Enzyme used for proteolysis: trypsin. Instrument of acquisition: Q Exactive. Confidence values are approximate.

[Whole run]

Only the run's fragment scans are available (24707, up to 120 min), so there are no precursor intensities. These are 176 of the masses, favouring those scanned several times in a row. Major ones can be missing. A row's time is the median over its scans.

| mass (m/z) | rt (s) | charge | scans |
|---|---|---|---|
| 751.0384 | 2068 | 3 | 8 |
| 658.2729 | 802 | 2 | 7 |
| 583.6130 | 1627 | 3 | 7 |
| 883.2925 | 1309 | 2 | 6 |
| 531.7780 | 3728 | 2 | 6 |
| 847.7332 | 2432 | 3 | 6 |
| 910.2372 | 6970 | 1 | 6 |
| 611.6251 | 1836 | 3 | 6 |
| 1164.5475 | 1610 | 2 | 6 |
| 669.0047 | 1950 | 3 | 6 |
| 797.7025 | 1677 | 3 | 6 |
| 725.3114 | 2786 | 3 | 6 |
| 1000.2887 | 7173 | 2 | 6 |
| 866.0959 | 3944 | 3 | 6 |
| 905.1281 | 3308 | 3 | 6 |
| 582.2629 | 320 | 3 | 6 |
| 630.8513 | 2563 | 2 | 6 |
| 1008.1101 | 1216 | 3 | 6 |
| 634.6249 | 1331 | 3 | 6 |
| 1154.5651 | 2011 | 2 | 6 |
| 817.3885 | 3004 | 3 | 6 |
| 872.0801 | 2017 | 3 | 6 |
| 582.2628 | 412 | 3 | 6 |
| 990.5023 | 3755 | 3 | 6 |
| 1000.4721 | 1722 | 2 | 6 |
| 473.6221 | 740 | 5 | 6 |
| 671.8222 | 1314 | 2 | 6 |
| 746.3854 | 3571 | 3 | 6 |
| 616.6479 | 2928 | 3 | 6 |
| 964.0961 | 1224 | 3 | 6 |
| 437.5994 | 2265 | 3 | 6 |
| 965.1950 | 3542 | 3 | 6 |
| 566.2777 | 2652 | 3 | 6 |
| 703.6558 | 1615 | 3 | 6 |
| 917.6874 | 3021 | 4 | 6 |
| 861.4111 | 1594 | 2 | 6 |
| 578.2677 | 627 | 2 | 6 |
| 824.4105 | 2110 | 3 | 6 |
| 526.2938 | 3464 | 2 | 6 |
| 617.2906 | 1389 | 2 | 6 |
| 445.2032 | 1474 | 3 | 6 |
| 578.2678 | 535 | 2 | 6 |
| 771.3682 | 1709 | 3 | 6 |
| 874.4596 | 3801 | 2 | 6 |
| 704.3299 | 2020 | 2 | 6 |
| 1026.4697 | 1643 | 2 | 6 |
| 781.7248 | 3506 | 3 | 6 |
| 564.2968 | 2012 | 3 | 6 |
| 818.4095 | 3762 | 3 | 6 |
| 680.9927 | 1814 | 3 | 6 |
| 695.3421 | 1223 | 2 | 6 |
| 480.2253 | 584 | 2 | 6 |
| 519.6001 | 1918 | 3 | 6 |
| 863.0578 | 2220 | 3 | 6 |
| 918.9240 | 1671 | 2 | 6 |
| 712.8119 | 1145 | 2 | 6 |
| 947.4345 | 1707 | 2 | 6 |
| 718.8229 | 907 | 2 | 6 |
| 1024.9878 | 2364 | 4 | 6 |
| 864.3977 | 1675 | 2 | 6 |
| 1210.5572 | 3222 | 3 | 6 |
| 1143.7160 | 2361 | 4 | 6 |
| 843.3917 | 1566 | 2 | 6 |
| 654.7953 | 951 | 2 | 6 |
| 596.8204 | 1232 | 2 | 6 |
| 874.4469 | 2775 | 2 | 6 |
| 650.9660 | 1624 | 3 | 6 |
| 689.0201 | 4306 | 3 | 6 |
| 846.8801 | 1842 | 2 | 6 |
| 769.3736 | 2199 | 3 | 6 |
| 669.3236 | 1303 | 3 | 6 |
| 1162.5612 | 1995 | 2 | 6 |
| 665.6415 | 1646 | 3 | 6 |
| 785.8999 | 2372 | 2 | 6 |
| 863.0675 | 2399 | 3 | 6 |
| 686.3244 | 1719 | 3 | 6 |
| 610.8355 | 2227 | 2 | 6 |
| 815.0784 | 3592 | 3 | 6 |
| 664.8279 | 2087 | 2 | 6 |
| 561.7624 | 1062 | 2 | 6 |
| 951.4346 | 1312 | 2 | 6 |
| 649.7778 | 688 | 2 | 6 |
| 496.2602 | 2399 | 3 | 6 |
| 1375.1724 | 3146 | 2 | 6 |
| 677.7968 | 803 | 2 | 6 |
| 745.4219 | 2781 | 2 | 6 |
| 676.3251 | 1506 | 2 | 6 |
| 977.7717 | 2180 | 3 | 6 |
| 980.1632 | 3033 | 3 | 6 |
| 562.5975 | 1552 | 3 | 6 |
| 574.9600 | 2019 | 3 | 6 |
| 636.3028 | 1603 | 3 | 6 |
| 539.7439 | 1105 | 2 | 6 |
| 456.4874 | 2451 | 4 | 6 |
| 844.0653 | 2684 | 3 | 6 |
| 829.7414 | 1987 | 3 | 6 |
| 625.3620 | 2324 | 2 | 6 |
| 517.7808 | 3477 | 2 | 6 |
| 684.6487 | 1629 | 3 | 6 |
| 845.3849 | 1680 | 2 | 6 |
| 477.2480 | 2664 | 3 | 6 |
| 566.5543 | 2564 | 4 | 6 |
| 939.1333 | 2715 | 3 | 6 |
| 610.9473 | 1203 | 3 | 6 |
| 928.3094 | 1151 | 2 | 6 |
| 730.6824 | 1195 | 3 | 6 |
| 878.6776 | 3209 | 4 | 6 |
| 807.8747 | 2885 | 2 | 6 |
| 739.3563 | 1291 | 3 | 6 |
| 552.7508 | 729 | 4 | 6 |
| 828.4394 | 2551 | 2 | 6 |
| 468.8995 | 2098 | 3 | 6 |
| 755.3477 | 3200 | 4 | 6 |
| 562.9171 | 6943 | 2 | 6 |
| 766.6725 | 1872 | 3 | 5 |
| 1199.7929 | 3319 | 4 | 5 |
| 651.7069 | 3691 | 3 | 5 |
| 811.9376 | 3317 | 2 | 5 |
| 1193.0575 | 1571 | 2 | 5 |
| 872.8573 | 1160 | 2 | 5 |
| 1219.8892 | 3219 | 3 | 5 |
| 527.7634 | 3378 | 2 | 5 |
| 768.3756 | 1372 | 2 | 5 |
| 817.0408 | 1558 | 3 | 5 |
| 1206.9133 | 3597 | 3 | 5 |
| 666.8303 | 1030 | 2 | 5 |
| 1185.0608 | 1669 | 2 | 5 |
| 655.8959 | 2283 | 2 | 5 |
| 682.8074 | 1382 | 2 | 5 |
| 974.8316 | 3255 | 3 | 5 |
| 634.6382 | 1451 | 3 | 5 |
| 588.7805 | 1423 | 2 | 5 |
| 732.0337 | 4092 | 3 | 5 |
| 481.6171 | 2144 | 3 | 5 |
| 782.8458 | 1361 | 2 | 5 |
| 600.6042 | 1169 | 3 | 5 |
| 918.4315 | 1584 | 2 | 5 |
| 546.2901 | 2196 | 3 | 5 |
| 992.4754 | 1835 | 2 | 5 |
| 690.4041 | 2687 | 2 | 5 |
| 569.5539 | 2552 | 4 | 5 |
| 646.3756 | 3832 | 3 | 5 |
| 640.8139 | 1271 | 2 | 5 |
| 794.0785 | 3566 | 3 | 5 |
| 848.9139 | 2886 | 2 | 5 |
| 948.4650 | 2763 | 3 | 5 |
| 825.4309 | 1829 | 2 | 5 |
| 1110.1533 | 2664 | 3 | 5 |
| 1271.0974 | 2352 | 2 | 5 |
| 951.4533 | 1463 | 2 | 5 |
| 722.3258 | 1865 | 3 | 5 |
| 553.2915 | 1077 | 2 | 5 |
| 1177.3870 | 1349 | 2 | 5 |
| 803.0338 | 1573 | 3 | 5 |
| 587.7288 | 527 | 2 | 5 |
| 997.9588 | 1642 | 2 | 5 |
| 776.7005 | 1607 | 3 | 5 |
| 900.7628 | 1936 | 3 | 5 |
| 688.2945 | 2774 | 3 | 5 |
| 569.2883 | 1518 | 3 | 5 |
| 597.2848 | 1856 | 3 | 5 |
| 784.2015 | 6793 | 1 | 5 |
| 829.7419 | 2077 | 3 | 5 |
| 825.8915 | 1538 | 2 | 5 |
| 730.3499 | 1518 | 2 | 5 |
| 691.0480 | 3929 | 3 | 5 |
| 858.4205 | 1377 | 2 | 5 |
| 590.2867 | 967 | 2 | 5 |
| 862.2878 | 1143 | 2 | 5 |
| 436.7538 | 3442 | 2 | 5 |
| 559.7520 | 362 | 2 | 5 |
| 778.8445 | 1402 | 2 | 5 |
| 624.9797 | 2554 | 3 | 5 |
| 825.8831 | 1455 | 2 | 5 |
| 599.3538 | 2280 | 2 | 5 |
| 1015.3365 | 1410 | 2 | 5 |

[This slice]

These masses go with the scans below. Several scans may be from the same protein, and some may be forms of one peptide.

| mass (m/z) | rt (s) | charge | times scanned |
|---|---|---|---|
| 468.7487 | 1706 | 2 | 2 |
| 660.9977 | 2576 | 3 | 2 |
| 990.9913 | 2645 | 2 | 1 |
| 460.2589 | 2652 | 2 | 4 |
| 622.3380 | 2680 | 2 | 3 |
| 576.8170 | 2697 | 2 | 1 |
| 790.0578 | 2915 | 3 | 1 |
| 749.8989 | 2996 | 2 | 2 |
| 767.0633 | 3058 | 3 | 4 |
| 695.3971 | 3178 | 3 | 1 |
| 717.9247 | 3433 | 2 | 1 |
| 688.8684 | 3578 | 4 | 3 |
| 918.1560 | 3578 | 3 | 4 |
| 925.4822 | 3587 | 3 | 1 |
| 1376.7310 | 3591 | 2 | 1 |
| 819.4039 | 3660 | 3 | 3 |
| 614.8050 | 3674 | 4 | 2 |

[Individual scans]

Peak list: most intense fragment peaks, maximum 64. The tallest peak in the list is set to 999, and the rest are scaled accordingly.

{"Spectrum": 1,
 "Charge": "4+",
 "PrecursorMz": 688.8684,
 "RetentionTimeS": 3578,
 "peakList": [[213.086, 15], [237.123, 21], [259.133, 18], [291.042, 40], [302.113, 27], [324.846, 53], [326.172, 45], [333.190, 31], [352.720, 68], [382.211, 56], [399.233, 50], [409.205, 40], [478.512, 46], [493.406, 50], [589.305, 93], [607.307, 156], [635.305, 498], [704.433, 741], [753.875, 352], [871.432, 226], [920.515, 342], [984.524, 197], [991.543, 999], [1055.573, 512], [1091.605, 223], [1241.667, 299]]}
Best candidate: AGQGIGVGQELVNNPDLVATDPIISFK
Reliability: 60%
What each peak is: {"int PD": 213.086, "int PDL": 326.172, "y6(2+)": 352.720, "y6": 704.433, "y8": 920.515, "y18-17(2+)": 984.524, "y9": 991.543, "b12-18": 1091.605}

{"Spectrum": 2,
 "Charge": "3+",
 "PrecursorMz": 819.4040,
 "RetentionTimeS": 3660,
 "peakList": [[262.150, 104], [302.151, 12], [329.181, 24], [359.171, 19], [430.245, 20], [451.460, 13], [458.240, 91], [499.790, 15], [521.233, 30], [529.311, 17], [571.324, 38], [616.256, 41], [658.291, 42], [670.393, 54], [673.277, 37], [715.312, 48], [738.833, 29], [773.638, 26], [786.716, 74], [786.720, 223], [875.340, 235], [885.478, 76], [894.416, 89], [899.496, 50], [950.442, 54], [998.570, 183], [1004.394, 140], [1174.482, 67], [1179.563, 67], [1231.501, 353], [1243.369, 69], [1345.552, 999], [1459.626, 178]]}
Best candidate: VPGFGVITNIINGGLEC[+57.0215]GHGSDSR
Reliability: 99%
What each peak is: {"y2": 262.150, "int PGF": 302.151, "int ITN": 329.181, "y3-18": 359.171, "a5": 430.245, "b5": 458.240, "y5": 521.233, "int PGFGVI": 571.324, "y12(2+)": 616.256, "y6": 658.291, "b7": 670.393, "y13(2+)": 673.277, "y7": 715.312, "y8": 875.340, "b9": 885.478, "y18(2+)": 950.442, "b10": 998.570, "y9": 1004.394, "y11": 1174.482, "y12": 1231.501, "y13": 1345.552}

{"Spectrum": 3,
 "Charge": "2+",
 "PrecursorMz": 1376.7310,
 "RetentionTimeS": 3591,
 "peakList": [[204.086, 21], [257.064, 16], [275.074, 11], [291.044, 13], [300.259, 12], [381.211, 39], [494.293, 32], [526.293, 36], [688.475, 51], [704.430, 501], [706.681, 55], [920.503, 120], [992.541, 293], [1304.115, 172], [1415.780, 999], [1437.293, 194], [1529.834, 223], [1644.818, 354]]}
Best candidate: AGQGIGVGQELVNNPDLVATDPIISFK
Reliability: 60%
What each peak is: {"y3": 381.211, "y4": 494.293, "y6": 704.430, "y8": 920.503, "y13": 1415.780, "b17-18": 1644.818}

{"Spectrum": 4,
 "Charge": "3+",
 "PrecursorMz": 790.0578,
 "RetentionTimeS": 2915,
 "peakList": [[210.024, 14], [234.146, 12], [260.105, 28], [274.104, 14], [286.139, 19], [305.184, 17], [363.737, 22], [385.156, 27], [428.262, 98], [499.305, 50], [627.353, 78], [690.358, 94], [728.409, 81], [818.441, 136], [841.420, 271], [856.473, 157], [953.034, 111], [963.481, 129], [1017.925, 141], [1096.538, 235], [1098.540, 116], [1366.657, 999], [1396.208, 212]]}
Best candidate: VGESAGWTTIGNVDYKQWAASK
Reliability: 90%
What each peak is: {"y2": 234.146, "int GES": 274.104, "b3": 286.139, "y3": 305.184, "y6": 690.358, "y7": 818.441, "y15(2+)": 841.420, "y9": 1096.538, "y12": 1366.657}

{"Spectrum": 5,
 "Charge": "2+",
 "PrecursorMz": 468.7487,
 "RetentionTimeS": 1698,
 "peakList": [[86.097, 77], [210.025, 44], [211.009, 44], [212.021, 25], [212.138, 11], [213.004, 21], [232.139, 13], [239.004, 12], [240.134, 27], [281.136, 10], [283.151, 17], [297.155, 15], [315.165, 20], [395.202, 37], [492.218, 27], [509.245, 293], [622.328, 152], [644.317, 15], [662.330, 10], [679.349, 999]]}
Best candidate: GSIGINYGR
Reliability: 99%
What each peak is: {"imm(L/I)": 86.097, "y2": 232.139, "b3-18": 240.134, "b4-18": 297.155, "b4": 315.165, "y3": 395.202, "y4-17": 492.218, "y4": 509.245, "y5": 622.328, "y6": 679.349}

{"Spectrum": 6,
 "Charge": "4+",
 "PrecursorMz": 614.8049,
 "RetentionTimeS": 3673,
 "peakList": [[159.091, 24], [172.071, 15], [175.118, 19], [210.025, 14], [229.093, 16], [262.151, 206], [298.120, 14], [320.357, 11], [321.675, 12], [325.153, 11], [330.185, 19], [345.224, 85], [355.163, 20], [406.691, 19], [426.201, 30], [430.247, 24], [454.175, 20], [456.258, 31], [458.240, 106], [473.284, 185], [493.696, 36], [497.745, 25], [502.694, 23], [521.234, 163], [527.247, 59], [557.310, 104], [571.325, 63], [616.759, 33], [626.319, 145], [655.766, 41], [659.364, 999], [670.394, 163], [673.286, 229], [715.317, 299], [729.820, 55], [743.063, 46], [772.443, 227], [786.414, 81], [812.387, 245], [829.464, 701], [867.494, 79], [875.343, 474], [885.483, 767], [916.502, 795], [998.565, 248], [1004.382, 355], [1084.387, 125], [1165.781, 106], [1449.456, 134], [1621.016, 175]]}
Same neutral mass as scan 2, at another charge and at about the same time. Shared peaks include scan 2's b9, b10, y2, y5, y7, y8, y9 and y13(2+).
Best candidate: VPGFGVITNIINGGLEC[+57.0215]GHGSDSR
Reliability: 99%
What each peak is: {"int NG": 172.071, "y1": 175.118, "int NGG": 229.093, "y2": 262.151, "a5": 430.247, "b5": 458.240, "y9-18(2+)": 493.696, "y9(2+)": 502.694, "y5": 521.234, "b6": 557.310, "int PGFGVI": 571.325, "b7": 670.394, "y13(2+)": 673.286, "y7": 715.317, "y14(2+)": 729.820, "y8": 875.343, "b9": 885.483, "b10": 998.565, "y9": 1004.382}
Probable co-eluting peptide: TPEQAVEGLSGLWQGIR (3+), giving y3 345.224, y4 473.284, b5 527.247, y5 659.364, y6 772.443, y7 829.464, y8 916.502

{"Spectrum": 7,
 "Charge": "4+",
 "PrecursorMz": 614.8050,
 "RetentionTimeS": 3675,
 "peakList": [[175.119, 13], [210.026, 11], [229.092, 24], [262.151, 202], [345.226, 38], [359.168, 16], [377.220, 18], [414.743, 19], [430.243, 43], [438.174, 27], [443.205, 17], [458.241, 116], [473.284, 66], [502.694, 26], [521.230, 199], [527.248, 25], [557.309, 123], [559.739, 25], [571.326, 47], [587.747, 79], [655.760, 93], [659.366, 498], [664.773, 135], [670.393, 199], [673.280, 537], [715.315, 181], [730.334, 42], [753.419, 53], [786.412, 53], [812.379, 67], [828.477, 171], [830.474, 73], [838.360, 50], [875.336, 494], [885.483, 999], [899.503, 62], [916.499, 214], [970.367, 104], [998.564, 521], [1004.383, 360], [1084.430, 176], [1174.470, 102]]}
Same precursor as scan 6 and at about the same time. Shared peaks include that scan's y1, y2, y5, y7, y8, y9, y9(2+) and y13(2+).
Best candidate: VPGFGVITNIINGGLEC[+57.0215]GHGSDSR
Reliability: 98%
What each peak is: {"y1": 175.119, "int NGG": 229.092, "y2": 262.151, "y3-18": 359.168, "a5": 430.243, "y8(2+)": 438.174, "b5": 458.241, "y9(2+)": 502.694, "y5": 521.230, "b6": 557.309, "int PGFGVI": 571.326, "y11(2+)": 587.747, "y13-17(2+)": 664.773, "b7": 670.393, "y13(2+)": 673.280, "y7": 715.315, "b8-18": 753.419, "y8": 875.336, "b9": 885.483, "b10": 998.564, "y9": 1004.383}
Probable co-eluting peptide: TPEQAVEGLSGLWQGIR (3+), giving y3 345.226, y4 473.284, b5 527.248, b8 812.379, y8 916.499

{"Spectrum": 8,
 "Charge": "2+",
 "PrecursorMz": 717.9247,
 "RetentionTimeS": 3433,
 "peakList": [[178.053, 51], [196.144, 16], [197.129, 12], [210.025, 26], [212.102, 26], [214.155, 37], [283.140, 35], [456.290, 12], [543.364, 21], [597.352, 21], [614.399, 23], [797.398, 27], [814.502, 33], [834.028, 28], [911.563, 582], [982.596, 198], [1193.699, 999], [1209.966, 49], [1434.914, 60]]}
Best candidate: QIPNAPSLAAALLR
Reliability: 90%
What each peak is: {"int PN": 212.102, "a2": 214.155, "int PNA": 283.140, "y9(2+)": 456.290, "y5": 543.364, "y12(2+)": 597.352, "y6": 614.399, "y8": 814.502, "y9": 911.563, "y10": 982.596, "y12": 1193.699}

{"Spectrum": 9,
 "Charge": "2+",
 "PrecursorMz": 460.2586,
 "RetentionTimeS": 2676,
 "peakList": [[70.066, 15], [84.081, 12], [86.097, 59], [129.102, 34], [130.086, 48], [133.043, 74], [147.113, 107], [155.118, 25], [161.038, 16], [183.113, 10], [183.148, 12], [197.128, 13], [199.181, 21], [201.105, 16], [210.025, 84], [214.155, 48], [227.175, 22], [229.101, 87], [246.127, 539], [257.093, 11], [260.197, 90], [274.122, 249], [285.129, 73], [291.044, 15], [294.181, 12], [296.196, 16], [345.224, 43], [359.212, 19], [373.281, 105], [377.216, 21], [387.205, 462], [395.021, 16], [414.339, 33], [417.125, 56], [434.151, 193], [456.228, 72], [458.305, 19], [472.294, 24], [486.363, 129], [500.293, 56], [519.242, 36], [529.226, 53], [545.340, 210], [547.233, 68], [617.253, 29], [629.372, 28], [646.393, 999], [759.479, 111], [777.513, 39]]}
Best candidate: C[+57.0215]LC[+57.0215]LLIK
Reliability: 99%
What each peak is: {"imm(K-17)": 84.081, "imm(L/I)": 86.097, "y1-18": 129.102, "y1-17": 130.086, "a1": 133.043, "y1": 147.113, "int LL-28": 199.181, "int LL": 227.175, "a2": 246.127, "y2": 260.197, "b2": 274.122, "y3": 373.281, "int LC[+57.0215]L": 387.205, "b3": 434.151, "y4": 486.363, "int LC[+57.0215]LL": 500.293, "a4": 519.242, "b4-18": 529.226, "b4": 547.233, "y5-17": 629.372, "y5": 646.393, "y6": 759.479}

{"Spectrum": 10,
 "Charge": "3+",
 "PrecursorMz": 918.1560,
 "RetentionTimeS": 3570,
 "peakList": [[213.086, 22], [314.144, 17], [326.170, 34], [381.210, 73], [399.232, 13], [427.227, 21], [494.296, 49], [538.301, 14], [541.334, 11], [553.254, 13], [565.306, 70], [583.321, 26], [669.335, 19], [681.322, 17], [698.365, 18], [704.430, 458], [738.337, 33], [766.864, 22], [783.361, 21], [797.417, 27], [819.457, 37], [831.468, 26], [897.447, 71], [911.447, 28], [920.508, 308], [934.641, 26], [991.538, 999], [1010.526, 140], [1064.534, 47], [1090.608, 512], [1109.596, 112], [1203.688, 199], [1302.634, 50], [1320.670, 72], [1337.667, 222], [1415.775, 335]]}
Best candidate: AGQGIGVGQELVNNPDLVATDPIISFK
Reliability: 99%
What each peak is: {"int PD": 213.086, "b4": 314.144, "int PDL": 326.170, "y3": 381.210, "a5": 399.232, "b5": 427.227, "y4": 494.296, "b7-18": 565.306, "b7": 583.321, "y6": 704.430, "y7": 819.457, "b10": 897.447, "y8": 920.508, "y9": 991.538, "b11": 1010.526, "y10": 1090.608, "b12": 1109.596, "y11": 1203.688, "b14-17": 1320.670, "b14": 1337.667, "y13": 1415.775}

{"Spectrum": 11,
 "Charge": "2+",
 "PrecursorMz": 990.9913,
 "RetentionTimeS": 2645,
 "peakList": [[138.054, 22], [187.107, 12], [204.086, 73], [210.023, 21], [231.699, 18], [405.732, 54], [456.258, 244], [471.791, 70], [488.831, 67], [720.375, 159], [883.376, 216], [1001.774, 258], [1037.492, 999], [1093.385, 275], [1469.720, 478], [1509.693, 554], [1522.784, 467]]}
Best candidate: VSTAIETELTTDTYPPSR
Reliability: 90%
What each peak is: {"b2": 187.107, "y4": 456.258, "y6": 720.375, "y9": 1037.492, "y13": 1509.693}

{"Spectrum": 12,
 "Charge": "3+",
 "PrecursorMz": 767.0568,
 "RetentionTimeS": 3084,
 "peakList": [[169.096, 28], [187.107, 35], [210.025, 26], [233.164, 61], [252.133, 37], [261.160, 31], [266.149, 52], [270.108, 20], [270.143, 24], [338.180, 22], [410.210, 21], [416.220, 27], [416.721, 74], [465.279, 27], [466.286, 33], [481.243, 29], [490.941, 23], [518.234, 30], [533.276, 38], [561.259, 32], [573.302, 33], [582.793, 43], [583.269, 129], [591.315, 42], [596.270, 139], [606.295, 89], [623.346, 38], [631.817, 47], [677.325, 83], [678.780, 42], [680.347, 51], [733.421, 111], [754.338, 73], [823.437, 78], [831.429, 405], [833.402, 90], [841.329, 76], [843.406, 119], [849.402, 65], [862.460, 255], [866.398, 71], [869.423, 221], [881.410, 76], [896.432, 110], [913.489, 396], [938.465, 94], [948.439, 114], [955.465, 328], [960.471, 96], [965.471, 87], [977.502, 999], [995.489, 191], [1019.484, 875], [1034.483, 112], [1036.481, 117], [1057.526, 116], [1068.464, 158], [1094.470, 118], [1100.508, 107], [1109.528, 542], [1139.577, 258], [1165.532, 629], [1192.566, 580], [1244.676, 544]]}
Best candidate: unknown

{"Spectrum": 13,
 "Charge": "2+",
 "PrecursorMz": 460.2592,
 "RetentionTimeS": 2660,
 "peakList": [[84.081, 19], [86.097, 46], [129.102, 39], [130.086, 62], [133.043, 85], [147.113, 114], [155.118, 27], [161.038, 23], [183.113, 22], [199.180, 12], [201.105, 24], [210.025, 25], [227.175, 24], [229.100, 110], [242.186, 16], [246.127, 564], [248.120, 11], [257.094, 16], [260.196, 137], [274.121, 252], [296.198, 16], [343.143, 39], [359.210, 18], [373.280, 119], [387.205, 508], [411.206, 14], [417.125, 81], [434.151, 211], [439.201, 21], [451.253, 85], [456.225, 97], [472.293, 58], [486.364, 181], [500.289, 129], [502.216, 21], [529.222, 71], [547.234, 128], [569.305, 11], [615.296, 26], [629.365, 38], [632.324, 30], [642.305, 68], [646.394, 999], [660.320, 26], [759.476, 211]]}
The same precursor as scan 9 and at about the same time. The peaks in common include scan 9's b3, b4, y1, y2, y3, y4, y5 and y6.
Best candidate: C[+57.0215]LC[+57.0215]LLIK
Reliability: 99%
What each peak is: {"imm(K-17)": 84.081, "imm(L/I)": 86.097, "y1-18": 129.102, "y1-17": 130.086, "a1": 133.043, "y1": 147.113, "int LL-28": 199.180, "int LL": 227.175, "y2-18": 242.186, "a2": 246.127, "y2": 260.196, "b2": 274.121, "y3": 373.280, "int LC[+57.0215]L": 387.205, "b3": 434.151, "prec-18(2+)": 451.253, "y4": 486.364, "int LC[+57.0215]LL": 500.289, "b4-18": 529.222, "b4": 547.234, "y5-17": 629.365, "a5": 632.324, "b5-18": 642.305, "y5": 646.394, "b5": 660.320, "y6": 759.476}

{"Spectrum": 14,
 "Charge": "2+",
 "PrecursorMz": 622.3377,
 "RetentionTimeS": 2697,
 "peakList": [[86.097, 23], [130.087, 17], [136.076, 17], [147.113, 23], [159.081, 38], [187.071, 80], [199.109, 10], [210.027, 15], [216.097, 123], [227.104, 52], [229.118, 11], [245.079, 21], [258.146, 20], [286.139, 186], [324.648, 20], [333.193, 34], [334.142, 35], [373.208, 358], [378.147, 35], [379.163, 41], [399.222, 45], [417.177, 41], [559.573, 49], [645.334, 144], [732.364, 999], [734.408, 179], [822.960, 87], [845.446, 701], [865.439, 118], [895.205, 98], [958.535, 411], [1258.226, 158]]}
Best candidate: DAVLLSGGPTWK
Reliability: 99%
What each peak is: {"imm(L/I)": 86.097, "y1-17": 130.087, "y1": 147.113, "b2": 187.071, "int PT": 199.109, "a3": 258.146, "b3": 286.139, "y2": 333.193, "b4": 399.222, "y6": 645.334, "y7": 732.364, "y8": 845.446, "y9": 958.535}

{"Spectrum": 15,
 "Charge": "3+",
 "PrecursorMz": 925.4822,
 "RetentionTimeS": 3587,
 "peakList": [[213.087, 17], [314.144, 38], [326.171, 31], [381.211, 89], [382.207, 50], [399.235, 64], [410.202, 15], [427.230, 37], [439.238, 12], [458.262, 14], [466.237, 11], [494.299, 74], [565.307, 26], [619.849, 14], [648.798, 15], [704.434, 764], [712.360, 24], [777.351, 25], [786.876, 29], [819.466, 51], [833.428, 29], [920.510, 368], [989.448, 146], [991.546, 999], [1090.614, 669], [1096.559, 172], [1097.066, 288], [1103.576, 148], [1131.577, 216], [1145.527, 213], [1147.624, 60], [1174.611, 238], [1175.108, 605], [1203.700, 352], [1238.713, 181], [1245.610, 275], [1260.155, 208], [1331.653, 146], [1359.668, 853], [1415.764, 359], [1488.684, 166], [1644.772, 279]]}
Relative to scan 10, the neutral mass is about 21.98 Da heavier. Recurring here: that scan's y4, y6, y7, y8, y9, y10, y11 and y13. Moved by the same mass: scan 10's b12 to 1131.577, b14 to 1359.668.
Best candidate: AGQGIGVGQELVNNPDLVATDPIISFK and a sodium ion in place of a proton (+21.982 Da), position not fixed by the fragments
Reliability: 90%
What each peak is: {"int PD": 213.087, "b4": 314.144, "int PDL": 326.171, "y3": 381.211, "a5": 399.235, "b5-17": 410.202, "b5": 427.230, "b6-18": 466.237, "y4": 494.299, "b7-18": 565.307, "y6": 704.434, "y7": 819.466, "y8": 920.510, "y9": 991.546, "y10": 1090.614, "y20(2+)": 1096.559, "y20(2+) iso1": 1097.066, "a12": 1103.576, "b12": 1131.577, "y22(2+)": 1174.611, "y22(2+) iso1": 1175.108, "y11": 1203.700, "b13": 1245.610, "b14": 1359.668, "y13": 1415.764}

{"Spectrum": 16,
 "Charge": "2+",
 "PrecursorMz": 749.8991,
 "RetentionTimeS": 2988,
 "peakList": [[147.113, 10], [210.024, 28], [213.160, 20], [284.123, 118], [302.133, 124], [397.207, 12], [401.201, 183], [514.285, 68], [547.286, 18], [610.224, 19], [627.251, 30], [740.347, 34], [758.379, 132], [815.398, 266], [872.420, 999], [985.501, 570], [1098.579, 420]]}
Best candidate: DSVVILGGPNWDVK
Reliability: 99%
What each peak is: {"y1": 147.113, "int VI": 213.160, "b3-18": 284.123, "b3": 302.133, "b4": 401.201, "b5": 514.285, "y4": 547.286, "y6": 758.379, "y7": 815.398, "y8": 872.420, "y9": 985.501, "y10": 1098.579}

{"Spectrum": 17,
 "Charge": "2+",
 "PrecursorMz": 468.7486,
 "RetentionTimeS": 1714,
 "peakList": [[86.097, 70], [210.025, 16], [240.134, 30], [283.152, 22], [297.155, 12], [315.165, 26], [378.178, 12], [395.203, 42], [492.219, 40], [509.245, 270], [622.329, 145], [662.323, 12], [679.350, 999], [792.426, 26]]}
The same precursor as scan 5 and at about the same time. Shared peaks include scan 5's b4, y3, y4, y5 and y6.
Best candidate: GSIGINYGR
Reliability: 99%
What each peak is: {"imm(L/I)": 86.097, "b3-18": 240.134, "b4-18": 297.155, "b4": 315.165, "y3-17": 378.178, "y3": 395.203, "y4-17": 492.219, "y4": 509.245, "y5": 622.329, "y6-17": 662.323, "y6": 679.350, "y7": 792.426}

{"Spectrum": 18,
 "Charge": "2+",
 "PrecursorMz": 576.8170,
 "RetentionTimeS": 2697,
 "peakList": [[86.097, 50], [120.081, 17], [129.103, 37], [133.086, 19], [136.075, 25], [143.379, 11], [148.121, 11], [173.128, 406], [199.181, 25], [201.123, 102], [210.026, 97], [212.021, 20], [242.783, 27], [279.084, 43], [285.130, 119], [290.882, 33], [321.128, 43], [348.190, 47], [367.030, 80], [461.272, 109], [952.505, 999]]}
Best candidate: TVSFSGILSNK
Reliability: 90%
What each peak is: {"imm(L/I)": 86.097, "imm(F)": 120.081, "y1-18": 129.103, "a2": 173.128, "b2": 201.123, "y3": 348.190, "y4": 461.272, "y9": 952.505}

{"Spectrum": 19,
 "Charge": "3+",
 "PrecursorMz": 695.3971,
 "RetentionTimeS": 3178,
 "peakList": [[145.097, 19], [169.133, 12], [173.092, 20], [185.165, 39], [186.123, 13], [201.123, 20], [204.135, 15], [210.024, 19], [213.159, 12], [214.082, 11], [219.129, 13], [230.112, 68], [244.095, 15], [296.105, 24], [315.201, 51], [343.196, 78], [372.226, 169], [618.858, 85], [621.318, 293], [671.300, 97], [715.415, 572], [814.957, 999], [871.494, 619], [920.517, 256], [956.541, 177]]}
Best candidate: TAGLIGLGRDPLSIVSQTSAK
Reliability: 90%
What each peak is: {"a2": 145.097, "b2": 173.092, "int IV-28": 185.165, "y2-17": 201.123, "int IV": 213.159, "b3": 230.112, "a4": 315.201, "b4": 343.196, "y6": 621.318, "y16(2+)": 814.957, "y17(2+)": 871.494, "y9": 920.517, "y19(2+)": 956.541}

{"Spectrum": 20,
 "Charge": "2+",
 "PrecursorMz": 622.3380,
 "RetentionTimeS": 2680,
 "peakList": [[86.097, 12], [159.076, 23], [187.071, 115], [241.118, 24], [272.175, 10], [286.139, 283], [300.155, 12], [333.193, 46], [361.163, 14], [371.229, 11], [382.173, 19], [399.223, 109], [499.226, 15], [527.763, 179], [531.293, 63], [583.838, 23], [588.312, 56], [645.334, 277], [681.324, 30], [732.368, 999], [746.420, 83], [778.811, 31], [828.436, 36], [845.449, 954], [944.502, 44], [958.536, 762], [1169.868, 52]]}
Same precursor as scan 14 and at about the same time. Shared peaks include that scan's b2, b3, b4, y2, y6, y7, y8 and y9.
Best candidate: DAVLLSGGPTWK
Reliability: 99%
What each peak is: {"imm(L/I)": 86.097, "a2": 159.076, "b2": 187.071, "b3": 286.139, "y2": 333.193, "a4": 371.229, "b4": 399.223, "y4": 531.293, "y5": 588.312, "y6": 645.334, "y7": 732.368, "y8": 845.449, "y9": 958.536}

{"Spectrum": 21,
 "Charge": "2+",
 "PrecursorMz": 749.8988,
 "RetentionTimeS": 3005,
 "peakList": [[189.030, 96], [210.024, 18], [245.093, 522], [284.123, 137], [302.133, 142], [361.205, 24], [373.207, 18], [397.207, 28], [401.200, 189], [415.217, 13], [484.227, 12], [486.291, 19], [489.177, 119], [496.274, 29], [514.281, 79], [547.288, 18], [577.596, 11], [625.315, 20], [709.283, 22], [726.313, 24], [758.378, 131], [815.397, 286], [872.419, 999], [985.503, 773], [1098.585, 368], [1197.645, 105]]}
The same precursor as scan 16 and at about the same time. The peaks in common include that scan's b4, b5, y4, y6, y7, y8, y9 and y10.
Best candidate: DSVVILGGPNWDVK
Reliability: 99%
What each peak is: {"b3-18": 284.123, "b3": 302.133, "y3": 361.205, "a4": 373.207, "b4": 401.200, "a5": 486.291, "b5-18": 496.274, "b5": 514.281, "y4": 547.288, "y6": 758.378, "y7": 815.397, "y8": 872.419, "y9": 985.503, "y10": 1098.585, "y11": 1197.645}

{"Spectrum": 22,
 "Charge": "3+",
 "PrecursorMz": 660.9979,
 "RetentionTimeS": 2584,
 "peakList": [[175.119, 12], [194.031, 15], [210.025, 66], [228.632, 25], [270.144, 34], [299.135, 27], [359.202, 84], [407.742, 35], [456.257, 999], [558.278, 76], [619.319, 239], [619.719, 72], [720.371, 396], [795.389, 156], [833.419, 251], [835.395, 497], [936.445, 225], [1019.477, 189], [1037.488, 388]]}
Same neutral mass as scan 11, at another charge. The peaks in common include that scan's y4, y6 and y9.
Best candidate: VSTAIETELTTDTYPPSR
Reliability: 90%
What each peak is: {"y1": 175.119, "y4(2+)": 228.632, "b3-18": 270.144, "y3": 359.202, "y4": 456.257, "y5": 619.319, "y6": 720.371, "y7": 835.395, "y8": 936.445, "y9-18": 1019.477, "y9": 1037.488}

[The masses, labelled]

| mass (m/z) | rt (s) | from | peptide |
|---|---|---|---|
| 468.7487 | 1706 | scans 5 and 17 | GSIGINYGR |
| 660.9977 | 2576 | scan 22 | VSTAIETELTTDTYPPSR |
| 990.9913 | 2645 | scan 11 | VSTAIETELTTDTYPPSR |
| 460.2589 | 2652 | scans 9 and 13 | C[+57.0215]LC[+57.0215]LLIK |
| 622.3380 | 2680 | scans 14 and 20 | DAVLLSGGPTWK |
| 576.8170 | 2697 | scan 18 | TVSFSGILSNK |
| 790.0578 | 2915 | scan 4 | VGESAGWTTIGNVDYKQWAASK |
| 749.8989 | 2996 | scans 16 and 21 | DSVVILGGPNWDVK |
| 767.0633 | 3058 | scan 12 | unlabelled |
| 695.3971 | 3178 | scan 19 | TAGLIGLGRDPLSIVSQTSAK |
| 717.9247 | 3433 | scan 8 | QIPNAPSLAAALLR |
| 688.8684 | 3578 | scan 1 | AGQGIGVGQELVNNPDLVATDPIISFK (uncertain) |
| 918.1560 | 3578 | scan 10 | AGQGIGVGQELVNNPDLVATDPIISFK |
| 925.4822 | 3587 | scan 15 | AGQGIGVGQELVNNPDLVATDPIISFK, carrying a sodium ion in place of a proton (+21.982 Da) at an undetermined site |
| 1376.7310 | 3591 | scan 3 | AGQGIGVGQELVNNPDLVATDPIISFK (uncertain) |
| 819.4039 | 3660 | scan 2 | VPGFGVITNIINGGLEC[+57.0215]GHGSDSR |
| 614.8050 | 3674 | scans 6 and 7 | VPGFGVITNIINGGLEC[+57.0215]GHGSDSR |